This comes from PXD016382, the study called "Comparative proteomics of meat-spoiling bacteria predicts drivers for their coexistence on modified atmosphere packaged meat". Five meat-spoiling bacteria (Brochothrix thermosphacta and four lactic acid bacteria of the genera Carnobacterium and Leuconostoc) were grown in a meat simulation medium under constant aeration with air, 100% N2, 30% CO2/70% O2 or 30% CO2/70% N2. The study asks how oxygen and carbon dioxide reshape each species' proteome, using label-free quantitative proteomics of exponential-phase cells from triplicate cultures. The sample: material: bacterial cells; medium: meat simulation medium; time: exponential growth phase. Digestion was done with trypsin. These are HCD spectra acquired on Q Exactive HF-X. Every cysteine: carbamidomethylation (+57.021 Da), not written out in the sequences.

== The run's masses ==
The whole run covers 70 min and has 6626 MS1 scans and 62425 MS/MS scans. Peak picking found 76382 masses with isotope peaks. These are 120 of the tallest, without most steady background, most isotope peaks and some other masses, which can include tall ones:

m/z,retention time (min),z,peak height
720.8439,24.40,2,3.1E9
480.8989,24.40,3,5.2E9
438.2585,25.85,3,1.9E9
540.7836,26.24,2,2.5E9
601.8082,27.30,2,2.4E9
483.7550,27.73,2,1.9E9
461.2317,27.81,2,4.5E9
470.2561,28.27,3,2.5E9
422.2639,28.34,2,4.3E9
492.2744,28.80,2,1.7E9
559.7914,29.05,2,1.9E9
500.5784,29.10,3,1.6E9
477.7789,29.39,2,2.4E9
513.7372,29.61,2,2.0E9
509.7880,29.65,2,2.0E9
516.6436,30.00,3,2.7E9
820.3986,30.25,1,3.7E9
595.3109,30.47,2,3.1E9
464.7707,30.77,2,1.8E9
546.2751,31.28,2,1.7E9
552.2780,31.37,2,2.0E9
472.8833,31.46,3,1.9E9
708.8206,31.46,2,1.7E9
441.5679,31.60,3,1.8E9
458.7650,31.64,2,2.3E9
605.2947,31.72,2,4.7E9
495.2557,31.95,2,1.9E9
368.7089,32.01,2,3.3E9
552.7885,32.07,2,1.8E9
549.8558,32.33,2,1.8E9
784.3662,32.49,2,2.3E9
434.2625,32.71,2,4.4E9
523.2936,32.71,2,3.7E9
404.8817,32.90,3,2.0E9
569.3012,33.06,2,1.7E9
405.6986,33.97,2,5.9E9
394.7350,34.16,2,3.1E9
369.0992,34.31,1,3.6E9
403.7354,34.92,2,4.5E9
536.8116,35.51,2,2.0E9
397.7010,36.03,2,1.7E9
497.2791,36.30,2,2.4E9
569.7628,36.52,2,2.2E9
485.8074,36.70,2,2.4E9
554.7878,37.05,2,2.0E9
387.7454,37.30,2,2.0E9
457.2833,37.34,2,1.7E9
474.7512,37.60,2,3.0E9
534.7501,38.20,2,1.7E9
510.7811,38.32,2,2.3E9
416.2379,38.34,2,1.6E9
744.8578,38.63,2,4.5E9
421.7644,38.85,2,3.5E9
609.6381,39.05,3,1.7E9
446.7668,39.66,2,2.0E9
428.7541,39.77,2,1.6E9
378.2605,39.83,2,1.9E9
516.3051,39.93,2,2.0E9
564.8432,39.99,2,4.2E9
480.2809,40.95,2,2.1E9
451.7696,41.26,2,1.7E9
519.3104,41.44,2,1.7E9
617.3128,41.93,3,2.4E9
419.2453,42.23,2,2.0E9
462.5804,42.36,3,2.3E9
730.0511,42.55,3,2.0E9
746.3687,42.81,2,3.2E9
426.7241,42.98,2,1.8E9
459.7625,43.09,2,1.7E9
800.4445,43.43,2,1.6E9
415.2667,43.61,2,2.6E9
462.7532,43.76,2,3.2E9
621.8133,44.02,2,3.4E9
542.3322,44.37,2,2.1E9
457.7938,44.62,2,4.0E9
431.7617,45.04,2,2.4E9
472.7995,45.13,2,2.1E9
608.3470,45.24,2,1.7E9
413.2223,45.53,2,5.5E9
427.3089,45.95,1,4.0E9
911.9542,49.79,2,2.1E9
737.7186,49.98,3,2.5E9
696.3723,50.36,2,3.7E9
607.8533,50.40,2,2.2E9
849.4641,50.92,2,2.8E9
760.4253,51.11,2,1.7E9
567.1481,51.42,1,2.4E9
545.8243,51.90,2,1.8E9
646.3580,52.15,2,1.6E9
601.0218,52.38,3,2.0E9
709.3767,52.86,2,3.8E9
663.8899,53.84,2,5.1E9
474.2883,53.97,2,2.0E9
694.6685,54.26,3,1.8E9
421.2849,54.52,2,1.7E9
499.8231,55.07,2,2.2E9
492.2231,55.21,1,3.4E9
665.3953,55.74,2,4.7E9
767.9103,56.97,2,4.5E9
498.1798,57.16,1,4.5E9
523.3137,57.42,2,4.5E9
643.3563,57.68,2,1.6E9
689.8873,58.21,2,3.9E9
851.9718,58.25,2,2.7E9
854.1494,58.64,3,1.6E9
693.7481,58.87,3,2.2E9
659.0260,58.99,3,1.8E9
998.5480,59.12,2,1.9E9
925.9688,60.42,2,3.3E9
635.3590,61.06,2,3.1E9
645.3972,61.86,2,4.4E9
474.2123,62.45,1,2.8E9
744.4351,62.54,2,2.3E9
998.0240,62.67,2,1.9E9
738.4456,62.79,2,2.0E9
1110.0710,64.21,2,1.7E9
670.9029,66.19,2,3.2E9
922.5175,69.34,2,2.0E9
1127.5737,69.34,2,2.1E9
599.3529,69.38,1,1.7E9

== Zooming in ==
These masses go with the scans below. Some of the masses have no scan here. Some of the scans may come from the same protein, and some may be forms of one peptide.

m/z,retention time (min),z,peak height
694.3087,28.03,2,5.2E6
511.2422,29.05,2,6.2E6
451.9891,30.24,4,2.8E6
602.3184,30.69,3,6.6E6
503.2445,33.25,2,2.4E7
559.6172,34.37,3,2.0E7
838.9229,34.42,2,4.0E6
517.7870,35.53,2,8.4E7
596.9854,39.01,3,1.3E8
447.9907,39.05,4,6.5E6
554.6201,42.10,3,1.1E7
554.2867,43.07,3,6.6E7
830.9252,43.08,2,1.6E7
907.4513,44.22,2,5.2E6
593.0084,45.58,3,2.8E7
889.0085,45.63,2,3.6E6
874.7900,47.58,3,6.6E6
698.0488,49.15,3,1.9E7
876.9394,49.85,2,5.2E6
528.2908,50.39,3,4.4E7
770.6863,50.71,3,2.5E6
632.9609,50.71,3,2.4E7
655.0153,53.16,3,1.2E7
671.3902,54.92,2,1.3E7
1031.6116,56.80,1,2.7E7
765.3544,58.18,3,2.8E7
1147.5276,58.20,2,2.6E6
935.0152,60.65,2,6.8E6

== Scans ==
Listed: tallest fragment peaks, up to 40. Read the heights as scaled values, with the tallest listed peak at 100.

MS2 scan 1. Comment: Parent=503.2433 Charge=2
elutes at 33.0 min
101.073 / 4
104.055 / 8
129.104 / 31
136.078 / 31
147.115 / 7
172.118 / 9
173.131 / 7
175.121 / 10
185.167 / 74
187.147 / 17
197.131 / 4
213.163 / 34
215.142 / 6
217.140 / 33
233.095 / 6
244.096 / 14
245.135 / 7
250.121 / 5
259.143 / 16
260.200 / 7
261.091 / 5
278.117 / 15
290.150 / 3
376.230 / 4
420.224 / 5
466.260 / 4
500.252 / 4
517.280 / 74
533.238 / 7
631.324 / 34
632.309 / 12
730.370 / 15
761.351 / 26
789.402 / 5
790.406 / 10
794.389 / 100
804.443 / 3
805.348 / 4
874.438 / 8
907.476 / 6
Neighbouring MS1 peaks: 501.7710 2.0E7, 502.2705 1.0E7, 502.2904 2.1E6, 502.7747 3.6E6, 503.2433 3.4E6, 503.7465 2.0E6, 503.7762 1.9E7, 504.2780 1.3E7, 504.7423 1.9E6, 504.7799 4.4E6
Peptide: MLEVNEDR
How sure: almost certain, 99%
Next best: none in contention
Source protein: M20/M25/M40 family metallo-hydrolase (RAK27_06580, A0AAW9K1W3)
Annotated peaks: 217.14: a(2); 761.35: y(6); 632.31: y(5); 175.12: y(1); 874.44: y(7); 104.06: immonium M; 533.24: y(4); 245.14: b(2); 290.15: y(2)
Probable second peptide in the scan: VIYNPTSGR (2+), giving 213.16: b(2); 376.23: b(3); 420.22: y(4); 517.28: y(5); 631.32: y(6); 794.39: y(7); 907.48: y(8)

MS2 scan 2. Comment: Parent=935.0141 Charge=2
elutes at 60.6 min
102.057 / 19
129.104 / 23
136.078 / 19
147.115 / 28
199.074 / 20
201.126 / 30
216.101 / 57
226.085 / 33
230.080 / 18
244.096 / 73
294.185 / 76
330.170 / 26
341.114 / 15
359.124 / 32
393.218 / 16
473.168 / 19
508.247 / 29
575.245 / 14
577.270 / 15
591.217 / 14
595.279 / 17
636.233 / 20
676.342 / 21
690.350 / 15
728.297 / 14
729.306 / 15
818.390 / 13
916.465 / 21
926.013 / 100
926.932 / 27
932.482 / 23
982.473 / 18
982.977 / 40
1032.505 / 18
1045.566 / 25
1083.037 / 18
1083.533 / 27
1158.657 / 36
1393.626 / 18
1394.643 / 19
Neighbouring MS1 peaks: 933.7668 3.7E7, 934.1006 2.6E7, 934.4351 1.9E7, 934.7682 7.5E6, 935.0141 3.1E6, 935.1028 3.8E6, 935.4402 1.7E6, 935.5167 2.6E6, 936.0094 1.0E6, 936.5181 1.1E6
Peptide: QPLADSVLLELTNQAEK
How sure: highly likely, 90%
Next best: none in contention
Source protein: Mevalonate kinase (mvk, A0AAW9K5N4)
Annotated peaks: 926.01: precursor-18^2; 1158.66: y(10); 508.25: b(5)-17; 147.12: y(1); 330.17: y(3)-17; 1045.57: y(9); 932.48: y(8); 129.10: y(1)-18; 102.06: immonium E; 595.28: b(6)-17; 393.22: b(4)-17; 690.35: y(6)
Probable second peptide in the scan: NEDNYTVLTDIQGLEDHLGDM[+15.9949]DFK (3+), giving 244.10: b(2); 294.19: y(2); 359.12: b(3); 473.17: b(4); 636.23: b(5); 728.30: y(6)

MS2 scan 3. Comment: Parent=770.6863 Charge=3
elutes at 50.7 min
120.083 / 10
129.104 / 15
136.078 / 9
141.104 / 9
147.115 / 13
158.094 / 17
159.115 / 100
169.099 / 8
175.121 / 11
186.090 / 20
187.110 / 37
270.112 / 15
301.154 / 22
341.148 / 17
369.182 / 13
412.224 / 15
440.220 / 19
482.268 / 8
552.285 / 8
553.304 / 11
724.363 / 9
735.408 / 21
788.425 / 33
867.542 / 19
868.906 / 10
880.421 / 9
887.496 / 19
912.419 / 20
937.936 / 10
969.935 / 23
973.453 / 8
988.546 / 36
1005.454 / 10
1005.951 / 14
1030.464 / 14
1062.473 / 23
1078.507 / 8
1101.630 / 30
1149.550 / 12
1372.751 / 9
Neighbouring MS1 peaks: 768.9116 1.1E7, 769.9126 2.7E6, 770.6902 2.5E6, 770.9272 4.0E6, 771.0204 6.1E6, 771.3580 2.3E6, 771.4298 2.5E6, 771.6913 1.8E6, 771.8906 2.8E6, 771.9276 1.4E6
Peptide: SVNADSCEAQVAHM[+15.9949]IETFER
How sure: almost certain, 99%
Next best: none in contention
Source protein: M20/M25/M40 family metallo-hydrolase (RAK27_06580, A0AAW9K1W3)
Annotated peaks: 159.12: a(2); 187.11: b(2); 969.94: y(16)^2; 1062.47: y(18)^2; 301.15: b(3); 912.42: y(15)^2; 186.09: int. NA; 158.09: y(1)-17; 1005.95: y(17)^2 isotope; 1149.55: y(9); 175.12: y(1); 1005.45: y(17)^2; 937.94: y(16)-64^2; 120.08: immonium F; 868.91: y(14)^2; 724.36: y(12)^2; 880.42: y(15)-64^2; 169.10: b(2)-18; 973.45: y(17)-64^2; 552.29: y(4); 1078.51: y(8)
Probable second peptide in the scan: APGDVLTVGEEVQVK (2+), giving 147.12: y(1); 341.15: b(4); 440.22: b(5); 553.30: b(6); 788.43: y(7); 887.50: y(8); 988.55: y(9); 1101.63: y(10); 1372.75: y(13)

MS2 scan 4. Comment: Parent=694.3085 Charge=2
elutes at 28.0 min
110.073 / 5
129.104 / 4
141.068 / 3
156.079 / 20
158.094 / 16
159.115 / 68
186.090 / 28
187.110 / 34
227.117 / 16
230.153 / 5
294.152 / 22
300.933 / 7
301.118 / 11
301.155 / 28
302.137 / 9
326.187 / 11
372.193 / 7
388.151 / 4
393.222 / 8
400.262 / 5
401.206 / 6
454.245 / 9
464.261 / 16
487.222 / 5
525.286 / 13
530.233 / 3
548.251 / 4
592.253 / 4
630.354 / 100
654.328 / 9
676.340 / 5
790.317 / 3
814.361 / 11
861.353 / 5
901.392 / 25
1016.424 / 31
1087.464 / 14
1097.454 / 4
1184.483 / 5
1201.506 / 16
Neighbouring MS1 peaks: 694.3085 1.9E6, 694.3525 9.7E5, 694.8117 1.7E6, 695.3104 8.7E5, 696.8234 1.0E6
Against scan 3, this peptide measures about 922.43 Da lighter. The peaks in common include that scan's b(2) and b(3). Shifted by that mass: scan 3's y(9) to 227.12 (y(2) here).
Peptide: SVNADSCEAQVAH
How sure: almost certain, 99%
Next best: none in contention
Source protein: M20/M25/M40 family metallo-hydrolase (RAK27_06580, A0AAW9K1W3)
Annotated peaks: 159.12: a(2); 187.11: b(2); 1016.42: y(9); 186.09: int. NA; 301.16: b(3); 901.39: y(8); 156.08: y(1); 1201.51: y(11); 158.09: int. NA-28; 227.12: y(2); 1087.46: y(10); 525.29: y(5); 301.12: int. NAD; 326.19: y(3); 814.36: y(7); 654.33: y(6); 454.25: y(4); 372.19: b(4); 1184.48: y(11)-17; 487.22: b(5); 110.07: immonium H; 388.15: int. NADS; 592.25: y(11)-18^2

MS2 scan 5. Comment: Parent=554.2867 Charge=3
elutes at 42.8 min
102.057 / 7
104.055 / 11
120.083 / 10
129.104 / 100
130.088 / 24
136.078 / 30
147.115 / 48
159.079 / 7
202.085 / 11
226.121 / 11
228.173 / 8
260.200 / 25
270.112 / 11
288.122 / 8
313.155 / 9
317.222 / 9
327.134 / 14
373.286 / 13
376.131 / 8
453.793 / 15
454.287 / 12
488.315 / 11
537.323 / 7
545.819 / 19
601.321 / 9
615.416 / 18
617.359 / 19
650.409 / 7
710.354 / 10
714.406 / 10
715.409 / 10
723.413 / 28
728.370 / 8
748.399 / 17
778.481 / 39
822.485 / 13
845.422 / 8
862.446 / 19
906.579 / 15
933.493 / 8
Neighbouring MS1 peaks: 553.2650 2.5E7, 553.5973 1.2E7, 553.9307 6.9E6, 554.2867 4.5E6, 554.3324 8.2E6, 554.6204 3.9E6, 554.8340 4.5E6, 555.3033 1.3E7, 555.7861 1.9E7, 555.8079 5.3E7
Peptide: KVPNDSSANMEDILK
How sure: almost certain, 99%
Next best: none in contention
Source protein: PTS system mannose-specific EIIAB component (RAK27_14615, A0AAW9JTM5)
Annotated peaks: 129.10: y(1)-18; 147.12: y(1); 260.20: y(2); 130.09: y(1)-17; 617.36: y(5); 862.45: y(7); 748.40: y(6); 327.13: int. PND; 373.29: y(3); 488.32: y(4); 104.06: immonium M; 710.35: b(7)-18; 845.42: y(7)-17; 228.17: b(2); 728.37: b(7); 933.49: y(8); 102.06: immonium E
Probable second peptide in the scan: M[+15.9949]NNMSYSVLM[+15.9949]HGLK (3+), giving 317.22: y(3); 376.13: b(3); 601.32: y(5); 714.41: y(6)

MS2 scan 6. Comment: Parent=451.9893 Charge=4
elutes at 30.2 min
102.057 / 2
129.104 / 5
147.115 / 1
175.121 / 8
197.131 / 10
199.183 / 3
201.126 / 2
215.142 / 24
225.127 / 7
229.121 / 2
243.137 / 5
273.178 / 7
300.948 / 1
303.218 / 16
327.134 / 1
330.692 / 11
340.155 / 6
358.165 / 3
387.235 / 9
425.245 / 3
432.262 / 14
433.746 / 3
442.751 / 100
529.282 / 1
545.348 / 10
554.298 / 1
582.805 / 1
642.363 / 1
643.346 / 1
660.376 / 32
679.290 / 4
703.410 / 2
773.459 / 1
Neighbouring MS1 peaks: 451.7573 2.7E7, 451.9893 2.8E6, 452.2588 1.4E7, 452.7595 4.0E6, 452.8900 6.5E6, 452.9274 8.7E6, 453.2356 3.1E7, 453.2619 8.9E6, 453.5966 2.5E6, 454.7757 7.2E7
Peptide: no reliable match

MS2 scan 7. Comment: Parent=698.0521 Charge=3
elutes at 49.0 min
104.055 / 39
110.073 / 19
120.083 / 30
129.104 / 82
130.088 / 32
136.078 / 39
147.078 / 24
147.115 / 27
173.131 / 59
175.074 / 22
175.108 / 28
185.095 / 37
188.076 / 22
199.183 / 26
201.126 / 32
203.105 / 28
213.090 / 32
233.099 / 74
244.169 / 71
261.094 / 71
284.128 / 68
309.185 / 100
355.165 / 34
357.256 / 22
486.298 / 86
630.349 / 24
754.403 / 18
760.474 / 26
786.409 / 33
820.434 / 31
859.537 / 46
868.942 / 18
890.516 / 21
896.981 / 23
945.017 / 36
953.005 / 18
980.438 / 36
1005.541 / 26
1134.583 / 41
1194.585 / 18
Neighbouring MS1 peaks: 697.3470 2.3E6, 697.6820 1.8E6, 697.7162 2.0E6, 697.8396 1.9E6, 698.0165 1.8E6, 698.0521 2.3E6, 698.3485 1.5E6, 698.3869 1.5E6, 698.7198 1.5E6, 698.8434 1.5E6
Peptide: KAVADVAALLESHPQEIGDK via the M+1 peak
How sure: less likely, 35%
Next best: none in contention
Source protein: Mevalonate kinase (mvk, A0AAW9K5N4), if the peptide is right
Annotated peaks: 786.41: y(7); 130.09: y(1)-17; 147.12: y(1); 110.07: immonium H; 754.40: y(14)^2

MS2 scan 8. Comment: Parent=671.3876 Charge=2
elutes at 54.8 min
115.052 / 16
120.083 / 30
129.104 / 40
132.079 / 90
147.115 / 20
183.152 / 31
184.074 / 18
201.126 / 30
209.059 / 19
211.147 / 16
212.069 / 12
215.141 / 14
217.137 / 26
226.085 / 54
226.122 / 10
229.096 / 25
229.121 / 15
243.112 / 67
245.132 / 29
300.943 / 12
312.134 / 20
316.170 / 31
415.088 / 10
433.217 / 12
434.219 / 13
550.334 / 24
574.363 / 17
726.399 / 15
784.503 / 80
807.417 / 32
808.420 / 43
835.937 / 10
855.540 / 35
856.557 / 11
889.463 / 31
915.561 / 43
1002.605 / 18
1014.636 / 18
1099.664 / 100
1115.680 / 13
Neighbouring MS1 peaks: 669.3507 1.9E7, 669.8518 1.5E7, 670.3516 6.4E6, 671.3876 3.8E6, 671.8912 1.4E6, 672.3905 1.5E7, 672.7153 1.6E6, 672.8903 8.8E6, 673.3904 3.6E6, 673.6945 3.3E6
Peptide: NQPFAPISLNLK
How sure: almost certain, 99%
Next best: none in contention
Source protein: Mevalonate kinase (mvk, A0AAW9K5N4)
Annotated peaks: 1099.66: y(10); 784.50: y(7); 243.11: b(2); 226.09: b(2)-17; 129.10: y(1)-18; 855.54: y(8); 316.17: int. PFA; 120.08: immonium F; 550.33: y(10)^2; 147.12: y(1); 1002.61: y(9); 574.36: y(5)

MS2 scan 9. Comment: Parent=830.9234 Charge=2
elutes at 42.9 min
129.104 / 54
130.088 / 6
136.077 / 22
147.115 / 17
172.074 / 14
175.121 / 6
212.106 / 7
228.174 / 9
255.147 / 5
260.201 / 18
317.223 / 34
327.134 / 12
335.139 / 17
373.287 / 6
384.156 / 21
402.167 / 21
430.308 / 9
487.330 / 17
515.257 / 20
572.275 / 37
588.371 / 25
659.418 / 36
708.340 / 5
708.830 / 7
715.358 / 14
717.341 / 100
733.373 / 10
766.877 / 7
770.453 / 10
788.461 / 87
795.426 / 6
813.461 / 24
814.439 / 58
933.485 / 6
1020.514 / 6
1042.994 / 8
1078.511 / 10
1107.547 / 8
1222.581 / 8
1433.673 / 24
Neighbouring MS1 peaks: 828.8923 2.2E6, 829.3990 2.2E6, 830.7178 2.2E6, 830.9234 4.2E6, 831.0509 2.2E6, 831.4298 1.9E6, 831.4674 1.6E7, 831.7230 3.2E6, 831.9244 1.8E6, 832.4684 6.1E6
Same neutral mass as scan 5, in a different charge state and at about the same time. The peaks in common include that scan's b(2), y(1), y(2), y(3) and y(8).
Peptide: KVPNDSSANMEDILK
How sure: almost certain, 99%
Next best: none in contention
Source protein: PTS system mannose-specific EIIAB component (RAK27_14615, A0AAW9JTM5)
Annotated peaks: 717.34: y(13)^2; 129.10: y(1)-18; 1433.67: y(13); 260.20: y(2); 147.12: y(1); 327.13: int. PND; 228.17: b(2); 1222.58: y(11); 1107.55: y(10); 766.88: y(14)^2; 708.83: y(13)-17^2; 130.09: y(1)-17; 373.29: y(3); 1020.51: y(9); 933.49: y(8); 708.34: y(13)-18^2

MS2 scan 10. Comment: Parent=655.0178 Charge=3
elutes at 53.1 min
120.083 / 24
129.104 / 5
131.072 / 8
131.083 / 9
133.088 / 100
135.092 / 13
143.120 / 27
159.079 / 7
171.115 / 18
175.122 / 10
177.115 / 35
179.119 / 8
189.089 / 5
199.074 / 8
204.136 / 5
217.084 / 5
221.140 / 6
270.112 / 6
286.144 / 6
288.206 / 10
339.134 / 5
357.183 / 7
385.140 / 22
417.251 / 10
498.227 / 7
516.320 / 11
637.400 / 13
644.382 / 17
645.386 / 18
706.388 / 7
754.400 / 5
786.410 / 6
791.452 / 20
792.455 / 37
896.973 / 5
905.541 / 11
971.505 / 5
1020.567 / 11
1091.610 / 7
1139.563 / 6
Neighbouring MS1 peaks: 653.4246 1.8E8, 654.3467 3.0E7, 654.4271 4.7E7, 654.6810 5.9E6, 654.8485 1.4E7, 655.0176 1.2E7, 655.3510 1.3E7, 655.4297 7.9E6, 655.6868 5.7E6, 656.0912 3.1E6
Peptide: AVADVAALLESHPQEIGDK
How sure: about even, 60%
Next best: none in contention
Source protein: Mevalonate kinase (mvk, A0AAW9K5N4), if the peptide is right
Annotated peaks: 143.12: a(2); 171.12: b(2); 357.18: b(4); 786.41: y(7); 754.40: y(14)^2; 896.97: y(17)^2; 129.10: y(1)-18
Probable second peptide in the scan: ESADLFQVEIR (2+), giving 175.12: y(1); 217.08: b(2); 288.21: y(2); 417.25: y(3); 516.32: y(4); 644.38: y(5); 791.45: y(6)

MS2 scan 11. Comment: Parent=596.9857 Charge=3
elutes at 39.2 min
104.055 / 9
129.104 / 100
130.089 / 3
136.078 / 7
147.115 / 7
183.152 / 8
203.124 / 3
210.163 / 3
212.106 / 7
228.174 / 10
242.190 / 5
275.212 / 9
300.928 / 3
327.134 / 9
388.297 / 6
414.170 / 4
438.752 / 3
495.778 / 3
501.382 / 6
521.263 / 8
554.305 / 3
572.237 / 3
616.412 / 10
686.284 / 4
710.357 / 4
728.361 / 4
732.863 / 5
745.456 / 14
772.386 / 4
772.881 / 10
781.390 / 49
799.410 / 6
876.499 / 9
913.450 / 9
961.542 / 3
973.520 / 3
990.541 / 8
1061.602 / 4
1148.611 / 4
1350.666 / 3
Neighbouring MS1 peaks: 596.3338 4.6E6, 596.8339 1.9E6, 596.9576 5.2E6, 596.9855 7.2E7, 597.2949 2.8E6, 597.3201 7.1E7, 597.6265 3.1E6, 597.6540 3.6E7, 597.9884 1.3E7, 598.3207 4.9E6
Relative to scan 5, the neutral mass is about 128.10 Da heavier. The peaks in common include scan 5's b(2), b(7) and y(1). Shifted by that mass: scan 5's y(2) to 388.30 (y(3) here), y(3) to 501.38 (y(4) here), y(4) to 616.41 (y(5) here), y(5) to 745.46 (y(6) here), y(6) to 876.50 (y(7) here).
Peptide: KVPNDSSANMEDILKK
How sure: almost certain, 99%
Next best: none in contention
Source protein: PTS system mannose-specific EIIAB component (RAK27_14615, A0AAW9JTM5)
Annotated peaks: 129.10: y(1)-18; 781.39: y(14)^2; 745.46: y(6); 228.17: b(2); 616.41: y(5); 772.88: y(14)-17^2; 913.45: b(9); 327.13: int. PND; 104.06: immonium M; 876.50: y(7); 275.21: y(2); 521.26: y(14)^3; 990.54: y(8); 212.11: int. PN; 147.12: y(1); 501.38: y(4); 388.30: y(3); 799.41: b(8); 732.86: y(13)^2; 242.19: int. LK; 710.36: b(7)-18; 772.39: y(14)-18^2; 728.36: b(7); 414.17: int. PNDS; 1148.61: y(10); 1350.67: y(12); 210.16: b(2)-18; 438.75: y(7)^2; 554.31: b(5); 572.24: int. PNDSSA; 495.78: y(8)^2; 130.09: y(1)-17; 973.52: y(8)-17

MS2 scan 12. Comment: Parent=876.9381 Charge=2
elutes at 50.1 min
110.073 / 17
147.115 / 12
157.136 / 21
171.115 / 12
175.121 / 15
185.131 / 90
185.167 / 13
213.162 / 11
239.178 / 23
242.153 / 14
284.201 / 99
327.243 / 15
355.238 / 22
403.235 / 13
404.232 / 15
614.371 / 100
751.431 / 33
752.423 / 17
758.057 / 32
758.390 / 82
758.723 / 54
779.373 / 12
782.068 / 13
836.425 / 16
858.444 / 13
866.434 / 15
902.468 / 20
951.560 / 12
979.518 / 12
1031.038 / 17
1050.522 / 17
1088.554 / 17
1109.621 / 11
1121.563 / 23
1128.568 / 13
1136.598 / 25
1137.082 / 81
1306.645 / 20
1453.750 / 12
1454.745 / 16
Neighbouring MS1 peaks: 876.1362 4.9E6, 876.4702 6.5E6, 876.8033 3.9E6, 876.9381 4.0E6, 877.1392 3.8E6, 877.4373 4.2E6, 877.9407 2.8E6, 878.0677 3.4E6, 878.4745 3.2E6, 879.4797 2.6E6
Peptide: VLSM[+15.9949]GQADVDAFENLK
How sure: highly likely, 90%
Next best: none in contention
Source protein: PTS system mannose-specific EIIAB component (RAK27_14615, A0AAW9JTM5)
Annotated peaks: 1121.56: y(10); 1306.65: y(12); 1050.52: y(9); 836.43: y(7); 185.17: a(2); 147.12: y(1); 213.16: b(2)

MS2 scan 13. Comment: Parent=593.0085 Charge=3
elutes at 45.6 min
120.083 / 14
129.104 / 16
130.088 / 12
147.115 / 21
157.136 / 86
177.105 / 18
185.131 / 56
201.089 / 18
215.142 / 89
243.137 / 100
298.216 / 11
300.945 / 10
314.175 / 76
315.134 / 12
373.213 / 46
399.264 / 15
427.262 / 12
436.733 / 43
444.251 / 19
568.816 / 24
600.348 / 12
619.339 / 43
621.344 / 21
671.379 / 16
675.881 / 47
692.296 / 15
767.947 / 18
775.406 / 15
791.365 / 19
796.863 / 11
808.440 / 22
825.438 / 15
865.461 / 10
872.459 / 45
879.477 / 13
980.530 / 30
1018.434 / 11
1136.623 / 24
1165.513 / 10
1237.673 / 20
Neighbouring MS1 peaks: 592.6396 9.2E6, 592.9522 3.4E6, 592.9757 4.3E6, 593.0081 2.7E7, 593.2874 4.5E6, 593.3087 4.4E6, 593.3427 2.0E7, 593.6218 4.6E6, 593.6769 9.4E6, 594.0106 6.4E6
Peptide: IEAILTGVTAHAGVAPEK
How sure: almost certain, 99%
Next best: none in contention
Source protein: M20/M25/M40 family metallo-hydrolase (RAK27_06580, A0AAW9K1W3)
Annotated peaks: 243.14: b(2); 215.14: a(2); 157.14: int. AI-28; 314.18: b(3); 185.13: int. AI; 675.88: y(14)^2; 373.21: y(3); 619.34: y(13)^2; 980.53: y(10); 1136.62: y(12); 568.82: y(12)^2; 808.44: y(8); 147.12: y(1); 1237.67: y(13); 444.25: y(4); 201.09: int. EA; 767.95: y(16)^2; 129.10: y(1)-18; 671.38: y(7); 399.26: a(4); 879.48: y(9); 427.26: b(4); 600.35: y(6); 130.09: y(1)-17; 298.22: int. AIL

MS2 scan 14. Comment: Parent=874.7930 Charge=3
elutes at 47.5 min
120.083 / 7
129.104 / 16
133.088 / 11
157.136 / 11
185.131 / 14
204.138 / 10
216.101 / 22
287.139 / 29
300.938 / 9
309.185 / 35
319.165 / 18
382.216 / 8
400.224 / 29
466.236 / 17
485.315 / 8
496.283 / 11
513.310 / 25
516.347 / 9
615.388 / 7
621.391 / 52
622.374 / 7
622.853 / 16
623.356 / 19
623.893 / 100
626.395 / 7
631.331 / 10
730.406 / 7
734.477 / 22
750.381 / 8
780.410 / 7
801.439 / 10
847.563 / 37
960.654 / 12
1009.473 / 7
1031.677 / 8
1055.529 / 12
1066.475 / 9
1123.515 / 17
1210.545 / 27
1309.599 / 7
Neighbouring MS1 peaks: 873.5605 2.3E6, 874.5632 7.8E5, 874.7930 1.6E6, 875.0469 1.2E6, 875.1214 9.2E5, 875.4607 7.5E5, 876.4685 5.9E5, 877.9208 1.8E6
Peptide: ALTNIGIKPNYQVSGGGSDANVFN[+0.9840]GK
How sure: highly likely, 90%
Next best: none in contention
Source protein: M20/M25/M40 family metallo-hydrolase (RAK27_06580, A0AAW9K1W3)
Annotated peaks: 400.22: b(4); 1210.55: y(13); 513.31: b(5); 319.17: y(3); 1123.52: y(12); 466.24: y(4); 129.10: y(1)-18; 185.13: b(2); 1055.53: y(21)^2; 496.28: b(5)-17; 157.14: a(2); 204.14: y(2); 485.32: a(5); 750.38: y(7); 382.22: b(4)-18; 120.08: immonium F; 1009.47: y(10)

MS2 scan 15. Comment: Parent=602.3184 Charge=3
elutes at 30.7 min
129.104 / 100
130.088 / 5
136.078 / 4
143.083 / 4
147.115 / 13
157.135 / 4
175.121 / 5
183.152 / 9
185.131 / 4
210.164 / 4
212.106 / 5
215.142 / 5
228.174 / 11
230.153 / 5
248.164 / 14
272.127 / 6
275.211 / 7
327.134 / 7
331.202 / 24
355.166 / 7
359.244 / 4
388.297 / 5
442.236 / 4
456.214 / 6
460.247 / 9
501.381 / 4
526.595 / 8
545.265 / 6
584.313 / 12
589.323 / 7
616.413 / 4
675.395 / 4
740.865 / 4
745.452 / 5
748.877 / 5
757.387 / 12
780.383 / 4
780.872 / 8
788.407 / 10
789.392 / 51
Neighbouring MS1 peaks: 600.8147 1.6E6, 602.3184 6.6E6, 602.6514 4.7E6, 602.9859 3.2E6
Compared with scan 11, the neutral mass is about 16.00 Da heavier. Shared peaks include that scan's b(2), y(1), y(2), y(3), y(4), y(5) and y(6). Shifted by that mass, divided by the ion's charge: scan 11's y(13)^2 to 740.87, y(14)^2 to 789.39, y(14)^3 to 526.60.
Peptide: KVPNDSSANM[+15.9949]EDILKK
How sure: almost certain, 99%
Next best: none in contention
Source protein: PTS system mannose-specific EIIAB component (RAK27_14615, A0AAW9JTM5)
Annotated peaks: 129.10: y(1)-18; 789.39: y(14)^2; 147.12: y(1); 757.39: y(14)-64^2; 228.17: b(2); 780.87: y(14)-17^2; 526.60: y(14)^3; 275.21: y(2); 327.13: int. PND; 745.45: y(6); 130.09: y(1)-17; 388.30: y(3); 740.87: y(13)^2; 501.38: y(4); 616.41: y(5); 780.38: y(14)-18^2; 210.16: b(2)-18

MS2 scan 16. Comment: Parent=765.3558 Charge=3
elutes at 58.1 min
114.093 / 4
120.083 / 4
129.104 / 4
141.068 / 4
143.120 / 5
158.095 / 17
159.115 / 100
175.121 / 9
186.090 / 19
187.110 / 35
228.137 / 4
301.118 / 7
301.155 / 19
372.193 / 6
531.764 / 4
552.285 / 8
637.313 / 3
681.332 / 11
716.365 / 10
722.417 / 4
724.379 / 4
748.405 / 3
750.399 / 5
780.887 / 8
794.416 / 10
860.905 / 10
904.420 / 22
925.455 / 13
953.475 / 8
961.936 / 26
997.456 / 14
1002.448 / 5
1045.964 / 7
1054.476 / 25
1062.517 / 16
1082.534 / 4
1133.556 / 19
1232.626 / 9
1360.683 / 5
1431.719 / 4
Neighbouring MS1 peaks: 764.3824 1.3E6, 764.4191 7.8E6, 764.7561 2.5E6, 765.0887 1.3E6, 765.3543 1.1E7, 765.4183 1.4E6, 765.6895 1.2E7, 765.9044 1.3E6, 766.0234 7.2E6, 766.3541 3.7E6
Relative to scan 3, this peptide measures about 15.99 Da lighter. The peaks in common include that scan's b(2), b(3), y(1) and y(4). Moved by the same mass, divided by the ion's charge: that scan's y(8) to 1062.52, y(9) to 1133.56, y(12)^2 to 716.37, y(14)^2 to 860.91, y(15)^2 to 904.42.
Peptide: SVNADSCEAQVAHMIETFER
How sure: almost certain, 99%
Next best: none in contention
Source protein: M20/M25/M40 family metallo-hydrolase (RAK27_06580, A0AAW9K1W3)
Annotated peaks: 159.12: a(2); 187.11: b(2); 961.94: y(16)^2; 1054.48: y(18)^2; 904.42: y(15)^2; 1133.56: y(9); 186.09: int. NA; 301.16: b(3); 158.10: y(1)-17; 1062.52: y(8); 997.46: y(17)^2; 925.46: y(7); 681.33: y(5); 794.42: y(6); 860.91: y(14)^2; 716.37: y(12)^2; 175.12: y(1); 1232.63: y(10); 552.29: y(4); 780.89: y(13)^2; 301.12: int. NAD; 1045.96: y(18)-17^2; 372.19: b(4); 1360.68: y(11); 228.14: int. QV; 120.08: immonium F; 531.76: y(8)^2; 1431.72: y(12)

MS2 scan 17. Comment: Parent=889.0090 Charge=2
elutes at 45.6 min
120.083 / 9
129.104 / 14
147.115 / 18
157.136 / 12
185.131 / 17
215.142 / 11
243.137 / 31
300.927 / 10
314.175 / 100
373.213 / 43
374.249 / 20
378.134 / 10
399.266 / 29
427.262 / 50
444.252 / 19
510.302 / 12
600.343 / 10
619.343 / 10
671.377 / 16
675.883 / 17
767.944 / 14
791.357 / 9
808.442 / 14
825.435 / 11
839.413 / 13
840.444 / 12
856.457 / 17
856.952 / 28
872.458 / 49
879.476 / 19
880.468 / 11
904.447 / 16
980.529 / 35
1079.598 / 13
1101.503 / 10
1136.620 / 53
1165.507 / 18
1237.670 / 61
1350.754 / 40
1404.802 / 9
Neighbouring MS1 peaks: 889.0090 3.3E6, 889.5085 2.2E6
Same neutral mass as scan 13, in a different charge state and at about the same time. Shared peaks include scan 13's y(8), y(9), y(10), y(12), y(13), y(13)^2, y(14)^2 and y(16)^2.
Peptide: IEAILTGVTAHAGVAPEK
How sure: almost certain, 99%
Next best: none in contention
Source protein: M20/M25/M40 family metallo-hydrolase (RAK27_06580, A0AAW9K1W3)
Annotated peaks: 314.18: b(3); 1237.67: y(13); 1136.62: y(12); 427.26: b(4); 373.21: y(3); 1350.75: y(14); 980.53: y(10); 243.14: b(2); 399.27: a(4); 444.25: y(4); 879.48: y(9); 147.12: y(1); 185.13: int. AI; 675.88: y(14)^2; 671.38: y(7); 767.94: y(16)^2; 808.44: y(8); 129.10: y(1)-18; 1079.60: y(11); 157.14: int. AI-28; 215.14: a(2); 619.34: y(13)^2; 600.34: y(6); 1404.80: b(15)

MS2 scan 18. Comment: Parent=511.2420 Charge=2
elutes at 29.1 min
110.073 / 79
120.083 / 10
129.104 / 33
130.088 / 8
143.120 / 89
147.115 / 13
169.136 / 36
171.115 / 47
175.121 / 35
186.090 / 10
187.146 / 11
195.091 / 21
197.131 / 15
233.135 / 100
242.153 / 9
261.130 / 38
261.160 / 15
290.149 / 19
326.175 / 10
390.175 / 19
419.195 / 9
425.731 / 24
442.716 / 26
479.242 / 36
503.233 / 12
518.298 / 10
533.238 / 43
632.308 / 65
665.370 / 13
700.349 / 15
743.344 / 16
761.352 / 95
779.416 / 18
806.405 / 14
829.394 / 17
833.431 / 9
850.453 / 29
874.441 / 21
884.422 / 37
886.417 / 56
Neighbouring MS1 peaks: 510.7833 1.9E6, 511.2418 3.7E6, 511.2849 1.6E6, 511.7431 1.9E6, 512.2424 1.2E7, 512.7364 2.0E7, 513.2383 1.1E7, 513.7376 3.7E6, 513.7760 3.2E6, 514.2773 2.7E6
Relative to scan 1, the neutral mass is about 16.00 Da heavier. Recurring here: that scan's y(1), y(2), y(4), y(5), y(6) and y(7). Shifted by that mass: scan 1's b(2) to 261.13.
Peptide: M[+15.9949]LEVNEDR
How sure: almost certain, 99%
Next best: none in contention
Source protein: M20/M25/M40 family metallo-hydrolase (RAK27_06580, A0AAW9K1W3)
Annotated peaks: 233.14: a(2); 761.35: y(6); 632.31: y(5); 533.24: y(4); 261.13: b(2); 479.24: precursor-64^2; 175.12: y(1); 874.44: y(7); 390.18: b(3); 290.15: y(2); 743.34: y(6)-18; 197.13: b(2)-64; 326.18: b(3)-64; 419.20: y(3)
Probable second peptide in the scan: GLANFKENK (2+), giving 147.12: y(1); 171.12: b(2); 242.15: b(3); 261.16: y(2); 518.30: y(4); 665.37: y(5); 779.42: y(6); 850.45: y(7)

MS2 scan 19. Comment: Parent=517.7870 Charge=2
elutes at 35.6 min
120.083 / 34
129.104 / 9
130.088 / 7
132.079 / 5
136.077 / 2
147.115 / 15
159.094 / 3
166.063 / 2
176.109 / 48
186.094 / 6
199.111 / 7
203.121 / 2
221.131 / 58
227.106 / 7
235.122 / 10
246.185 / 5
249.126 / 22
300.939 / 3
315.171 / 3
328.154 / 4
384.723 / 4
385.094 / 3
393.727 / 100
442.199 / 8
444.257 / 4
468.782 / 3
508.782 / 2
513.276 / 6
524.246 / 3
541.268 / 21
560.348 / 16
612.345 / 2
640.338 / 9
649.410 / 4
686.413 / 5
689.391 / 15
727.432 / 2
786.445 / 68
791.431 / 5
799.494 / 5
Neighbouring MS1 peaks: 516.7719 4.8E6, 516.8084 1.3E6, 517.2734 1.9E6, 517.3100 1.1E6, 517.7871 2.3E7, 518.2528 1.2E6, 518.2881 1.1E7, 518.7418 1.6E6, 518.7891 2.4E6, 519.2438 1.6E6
Peptide: FTPETNVVK
How sure: almost certain, 99%
Next best: none in contention
Source protein: M20/M25/M40 family metallo-hydrolase (RAK27_06580, A0AAW9K1W3)
Annotated peaks: 393.73: y(7)^2; 786.45: y(7); 221.13: a(2); 120.08: immonium F; 249.13: b(2); 541.27: int. PETNV; 560.35: y(5); 147.12: y(1); 689.39: y(6); 640.34: int. PETNVV; 129.10: y(1)-18; 442.20: int. PETN; 130.09: y(1)-17; 199.11: int. TP; 227.11: int. PE; 246.19: y(2); 384.72: y(7)-18^2; 328.15: int. TPE; 315.17: int. TNV; 508.78: precursor-18^2

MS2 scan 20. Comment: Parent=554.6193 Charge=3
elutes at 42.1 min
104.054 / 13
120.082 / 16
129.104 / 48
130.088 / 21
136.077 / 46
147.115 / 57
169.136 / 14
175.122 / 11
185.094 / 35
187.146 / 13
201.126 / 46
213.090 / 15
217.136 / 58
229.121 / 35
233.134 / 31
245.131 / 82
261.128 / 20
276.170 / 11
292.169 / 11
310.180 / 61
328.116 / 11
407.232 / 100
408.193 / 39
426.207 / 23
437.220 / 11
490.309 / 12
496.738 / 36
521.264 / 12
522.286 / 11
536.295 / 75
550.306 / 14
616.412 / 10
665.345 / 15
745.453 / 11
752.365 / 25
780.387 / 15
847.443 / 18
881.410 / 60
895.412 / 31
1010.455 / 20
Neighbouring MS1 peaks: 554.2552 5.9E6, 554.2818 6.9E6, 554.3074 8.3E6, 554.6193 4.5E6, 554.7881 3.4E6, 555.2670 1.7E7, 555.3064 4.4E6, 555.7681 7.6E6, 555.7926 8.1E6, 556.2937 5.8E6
Peptide: VPNDSSANMEDILKK via the M+1 peak
How sure: about even, 60%
Next best: none in contention
Source protein: PTS system mannose-specific EIIAB component (RAK27_14615, A0AAW9JTM5), if the peptide is right
Annotated peaks: 147.12: y(1); 129.10: y(1)-18; 408.19: b(4)-18; 130.09: y(1)-17; 169.14: a(2); 104.05: immonium M; 745.45: y(6); 522.29: y(9)-18^2; 616.41: y(5)

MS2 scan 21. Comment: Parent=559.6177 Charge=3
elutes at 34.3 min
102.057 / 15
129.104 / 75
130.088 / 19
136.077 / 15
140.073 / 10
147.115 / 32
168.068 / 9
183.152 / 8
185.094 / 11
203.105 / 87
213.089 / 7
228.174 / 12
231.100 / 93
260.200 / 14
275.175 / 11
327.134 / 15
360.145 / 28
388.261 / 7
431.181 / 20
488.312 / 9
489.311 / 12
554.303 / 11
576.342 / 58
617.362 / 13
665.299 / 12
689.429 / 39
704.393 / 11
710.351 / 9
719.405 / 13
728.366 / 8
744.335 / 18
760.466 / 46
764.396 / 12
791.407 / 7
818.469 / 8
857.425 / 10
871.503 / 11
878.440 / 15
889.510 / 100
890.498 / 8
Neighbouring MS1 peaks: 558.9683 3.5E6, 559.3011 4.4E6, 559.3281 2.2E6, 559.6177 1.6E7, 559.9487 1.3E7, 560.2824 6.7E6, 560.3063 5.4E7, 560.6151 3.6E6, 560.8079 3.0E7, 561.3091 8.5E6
Against scan 5, this peptide measures about 15.99 Da heavier. Recurring here: that scan's b(2), b(7), y(1), y(2), y(4) and y(5). Moved by the same mass: scan 5's y(6) to 764.40, y(7) to 878.44.
Peptide: KVPNDSSANM[+15.9949]EDILK
How sure: almost certain, 99%
Next best: none in contention
Source protein: PTS system mannose-specific EIIAB component (RAK27_14615, A0AAW9JTM5)
Annotated peaks: 129.10: y(1)-18; 147.12: y(1); 130.09: y(1)-17; 102.06: immonium E; 878.44: y(7); 260.20: y(2); 617.36: y(5); 764.40: y(6); 228.17: b(2); 554.30: b(5); 710.35: b(7)-18; 488.31: y(4); 728.37: b(7)
Probable second peptide in the scan: TEEAISTLQK (2+), giving 231.10: b(2); 275.18: y(2); 360.15: b(3); 388.26: y(3); 431.18: b(4); 489.31: y(4); 576.34: y(5); 689.43: y(6); 760.47: y(7); 889.51: y(8)

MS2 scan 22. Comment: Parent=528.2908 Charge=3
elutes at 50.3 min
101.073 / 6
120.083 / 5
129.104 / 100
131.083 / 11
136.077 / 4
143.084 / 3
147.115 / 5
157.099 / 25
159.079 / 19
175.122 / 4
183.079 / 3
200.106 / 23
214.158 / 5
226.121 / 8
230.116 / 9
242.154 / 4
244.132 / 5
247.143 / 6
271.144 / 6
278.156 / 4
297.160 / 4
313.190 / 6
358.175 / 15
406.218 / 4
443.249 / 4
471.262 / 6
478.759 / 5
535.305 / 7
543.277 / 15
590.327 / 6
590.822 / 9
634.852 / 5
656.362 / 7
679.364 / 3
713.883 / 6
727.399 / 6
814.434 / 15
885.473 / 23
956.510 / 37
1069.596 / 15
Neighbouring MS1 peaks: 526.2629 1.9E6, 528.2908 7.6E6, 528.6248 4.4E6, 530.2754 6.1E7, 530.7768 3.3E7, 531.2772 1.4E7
Peptide: GVSAAQIAASAIHQMK
How sure: almost certain, 99%
Next best: none in contention
Source protein: M20/M25/M40 family metallo-hydrolase (RAK27_06580, A0AAW9K1W3)
Annotated peaks: 129.10: a(2); 956.51: y(9); 157.10: b(2); 885.47: y(8); 200.11: int. AQ; 159.08: int. SA; 1069.60: y(10); 814.43: y(7); 358.18: int. SAAQ; 543.28: y(4); 131.08: int. SA-28; 230.12: int. SAA; 590.82: y(11)-17^2; 226.12: b(3)-18; 535.31: y(10)^2; 656.36: y(5); 727.40: y(6); 101.07: immonium Q; 590.33: y(11)-18^2; 713.88: y(14)^2; 313.19: int. AQI; 271.14: int. AAQ; 244.13: b(3); 478.76: y(9)^2; 214.16: int. QI-28; 634.85: y(12)^2; 147.12: y(1); 406.22: y(3); 242.15: int. QI; 297.16: b(4)-18; 278.16: y(2); 143.08: int. AA

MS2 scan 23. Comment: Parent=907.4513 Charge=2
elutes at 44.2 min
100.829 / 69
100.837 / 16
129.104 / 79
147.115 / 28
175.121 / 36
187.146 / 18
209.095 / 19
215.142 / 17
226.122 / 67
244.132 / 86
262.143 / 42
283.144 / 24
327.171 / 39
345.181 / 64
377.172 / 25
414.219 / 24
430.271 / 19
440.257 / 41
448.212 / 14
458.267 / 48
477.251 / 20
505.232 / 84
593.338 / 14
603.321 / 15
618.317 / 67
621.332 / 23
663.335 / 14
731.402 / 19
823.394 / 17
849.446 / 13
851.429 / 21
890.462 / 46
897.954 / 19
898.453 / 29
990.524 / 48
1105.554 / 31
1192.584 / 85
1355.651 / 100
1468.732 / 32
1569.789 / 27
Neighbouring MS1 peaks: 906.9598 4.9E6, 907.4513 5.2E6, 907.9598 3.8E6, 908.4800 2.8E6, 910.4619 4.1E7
Peptide: DKTIYSDGTTILGADDK via the M+1 peak
How sure: highly likely, 90%
Next best: none in contention
Source protein: M20/M25/M40 family metallo-hydrolase (RAK27_06580, A0AAW9K1W3)
Annotated peaks: 1355.65: y(13); 244.13: b(2); 1192.58: y(12); 505.23: y(5); 129.10: y(1)-18; 618.32: y(6); 226.12: b(2)-18; 345.18: b(3); 458.27: b(4); 990.52: y(10); 262.14: y(2); 440.26: b(4)-18; 327.17: b(3)-18; 1468.73: y(14); 1105.55: y(11); 898.45: precursor-17^2; 147.12: y(1); 1569.79: y(15); 377.17: y(3); 621.33: b(5); 430.27: a(4); 897.95: precursor-18^2; 731.40: y(7); 187.15: int. TI-28; 215.14: int. TI; 823.39: b(7); 603.32: b(5)-18; 448.21: y(4); 593.34: a(5); 849.45: y(16)^2

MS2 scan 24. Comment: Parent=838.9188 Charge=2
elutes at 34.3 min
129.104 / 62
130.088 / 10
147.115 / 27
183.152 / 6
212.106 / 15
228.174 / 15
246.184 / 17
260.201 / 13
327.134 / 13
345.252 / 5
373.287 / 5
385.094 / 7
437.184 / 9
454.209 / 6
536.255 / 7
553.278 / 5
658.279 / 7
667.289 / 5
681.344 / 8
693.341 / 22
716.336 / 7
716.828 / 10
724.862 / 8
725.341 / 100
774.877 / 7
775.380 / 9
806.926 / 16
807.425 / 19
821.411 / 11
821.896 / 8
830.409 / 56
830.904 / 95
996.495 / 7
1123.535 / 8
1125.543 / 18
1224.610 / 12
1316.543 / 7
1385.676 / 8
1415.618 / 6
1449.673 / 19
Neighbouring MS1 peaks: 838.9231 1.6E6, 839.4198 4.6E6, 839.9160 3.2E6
Same neutral mass as scan 21, at another charge and at about the same time. Shared peaks include scan 21's b(2), y(1) and y(2).
Peptide: KVPNDSSANM[+15.9949]EDILK
How sure: highly likely, 90%
Next best: none in contention
Source protein: PTS system mannose-specific EIIAB component (RAK27_14615, A0AAW9JTM5)
Annotated peaks: 725.34: y(13)^2; 830.90: precursor-17^2 isotope; 129.10: y(1)-18; 830.41: precursor-17^2; 147.12: y(1); 693.34: y(13)-64^2; 1449.67: y(13); 807.43: precursor-64^2 isotope; 806.93: precursor-64^2; 228.17: b(2); 260.20: y(2); 327.13: int. PND; 716.83: y(13)-17^2; 130.09: y(1)-17; 775.38: y(14)^2 isotope; 1385.68: y(13)-64; 996.50: b(10)-64; 774.88: y(14)^2; 716.34: y(13)-18^2; 373.29: y(3)

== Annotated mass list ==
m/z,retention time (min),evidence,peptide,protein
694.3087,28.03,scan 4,SVNADSCEAQVAH,M20/M25/M40 family metallo-hydrolase (A0AAW9K1W3)
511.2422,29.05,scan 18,M[+15.9949]LEVNEDR,M20/M25/M40 family metallo-hydrolase (A0AAW9K1W3)
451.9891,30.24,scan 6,unlabelled,-
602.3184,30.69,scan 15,KVPNDSSANM[+15.9949]EDILKK,PTS system mannose-specific EIIAB component (A0AAW9JTM5)
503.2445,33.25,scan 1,MLEVNEDR,M20/M25/M40 family metallo-hydrolase (A0AAW9K1W3)
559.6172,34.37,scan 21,KVPNDSSANM[+15.9949]EDILK,PTS system mannose-specific EIIAB component (A0AAW9JTM5)
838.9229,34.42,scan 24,KVPNDSSANM[+15.9949]EDILK,PTS system mannose-specific EIIAB component (A0AAW9JTM5)
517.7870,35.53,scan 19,FTPETNVVK,M20/M25/M40 family metallo-hydrolase (A0AAW9K1W3)
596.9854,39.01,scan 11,KVPNDSSANMEDILKK,PTS system mannose-specific EIIAB component (A0AAW9JTM5)
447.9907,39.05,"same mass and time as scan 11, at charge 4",KVPNDSSANMEDILKK,PTS system mannose-specific EIIAB component (A0AAW9JTM5)
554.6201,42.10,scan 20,VPNDSSANMEDILKK via the M+1 peak (uncertain),"PTS system mannose-specific EIIAB component (A0AAW9JTM5), if the peptide is right"
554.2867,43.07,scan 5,KVPNDSSANMEDILK,PTS system mannose-specific EIIAB component (A0AAW9JTM5)
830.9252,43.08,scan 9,KVPNDSSANMEDILK,PTS system mannose-specific EIIAB component (A0AAW9JTM5)
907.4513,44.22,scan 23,DKTIYSDGTTILGADDK via the M+1 peak,M20/M25/M40 family metallo-hydrolase (A0AAW9K1W3)
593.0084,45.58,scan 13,IEAILTGVTAHAGVAPEK,M20/M25/M40 family metallo-hydrolase (A0AAW9K1W3)
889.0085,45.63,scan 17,IEAILTGVTAHAGVAPEK,M20/M25/M40 family metallo-hydrolase (A0AAW9K1W3)
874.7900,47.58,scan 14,ALTNIGIKPNYQVSGGGSDANVFN[+0.9840]GK,M20/M25/M40 family metallo-hydrolase (A0AAW9K1W3)
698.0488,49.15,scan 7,KAVADVAALLESHPQEIGDK via the M+1 peak (only a guess),"mvk, if the peptide is right"
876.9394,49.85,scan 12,VLSM[+15.9949]GQADVDAFENLK,PTS system mannose-specific EIIAB component (A0AAW9JTM5)
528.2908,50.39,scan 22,GVSAAQIAASAIHQMK,M20/M25/M40 family metallo-hydrolase (A0AAW9K1W3)
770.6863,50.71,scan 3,SVNADSCEAQVAHM[+15.9949]IETFER,M20/M25/M40 family metallo-hydrolase (A0AAW9K1W3)
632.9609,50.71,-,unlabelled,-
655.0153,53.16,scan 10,AVADVAALLESHPQEIGDK (uncertain),"mvk, if the peptide is right"
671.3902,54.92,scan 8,NQPFAPISLNLK,mvk
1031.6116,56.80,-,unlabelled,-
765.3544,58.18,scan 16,SVNADSCEAQVAHMIETFER,M20/M25/M40 family metallo-hydrolase (A0AAW9K1W3)
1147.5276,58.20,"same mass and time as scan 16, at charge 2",SVNADSCEAQVAHMIETFER,M20/M25/M40 family metallo-hydrolase (A0AAW9K1W3)
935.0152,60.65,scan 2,QPLADSVLLELTNQAEK,mvk

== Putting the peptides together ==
- Scans 1, 3, 4, 13, 14, 16, 17, 18, 19, 22 and 23: 8 peptides of M20/M25/M40 family metallo-hydrolase (RAK27_06580, A0AAW9K1W3). These scans cover residues 1-8, 94-110, 183-216, 252-271, 293-301 and 306-331 of its 374 residues.
- Scans 2 and 8: 2 peptides of Mevalonate kinase (mvk, A0AAW9K5N4). These scans cover residues 125-141 and 166-177 of its 315 residues. Scans 7 and 10 may belong here too.
- Scans 5, 9, 11, 12, 15, 21 and 24: 3 peptides of PTS system mannose-specific EIIAB component (RAK27_14615, A0AAW9JTM5). These scans cover residues 282-297 and 307-322 of its 330 residues. Scan 20 may belong here too.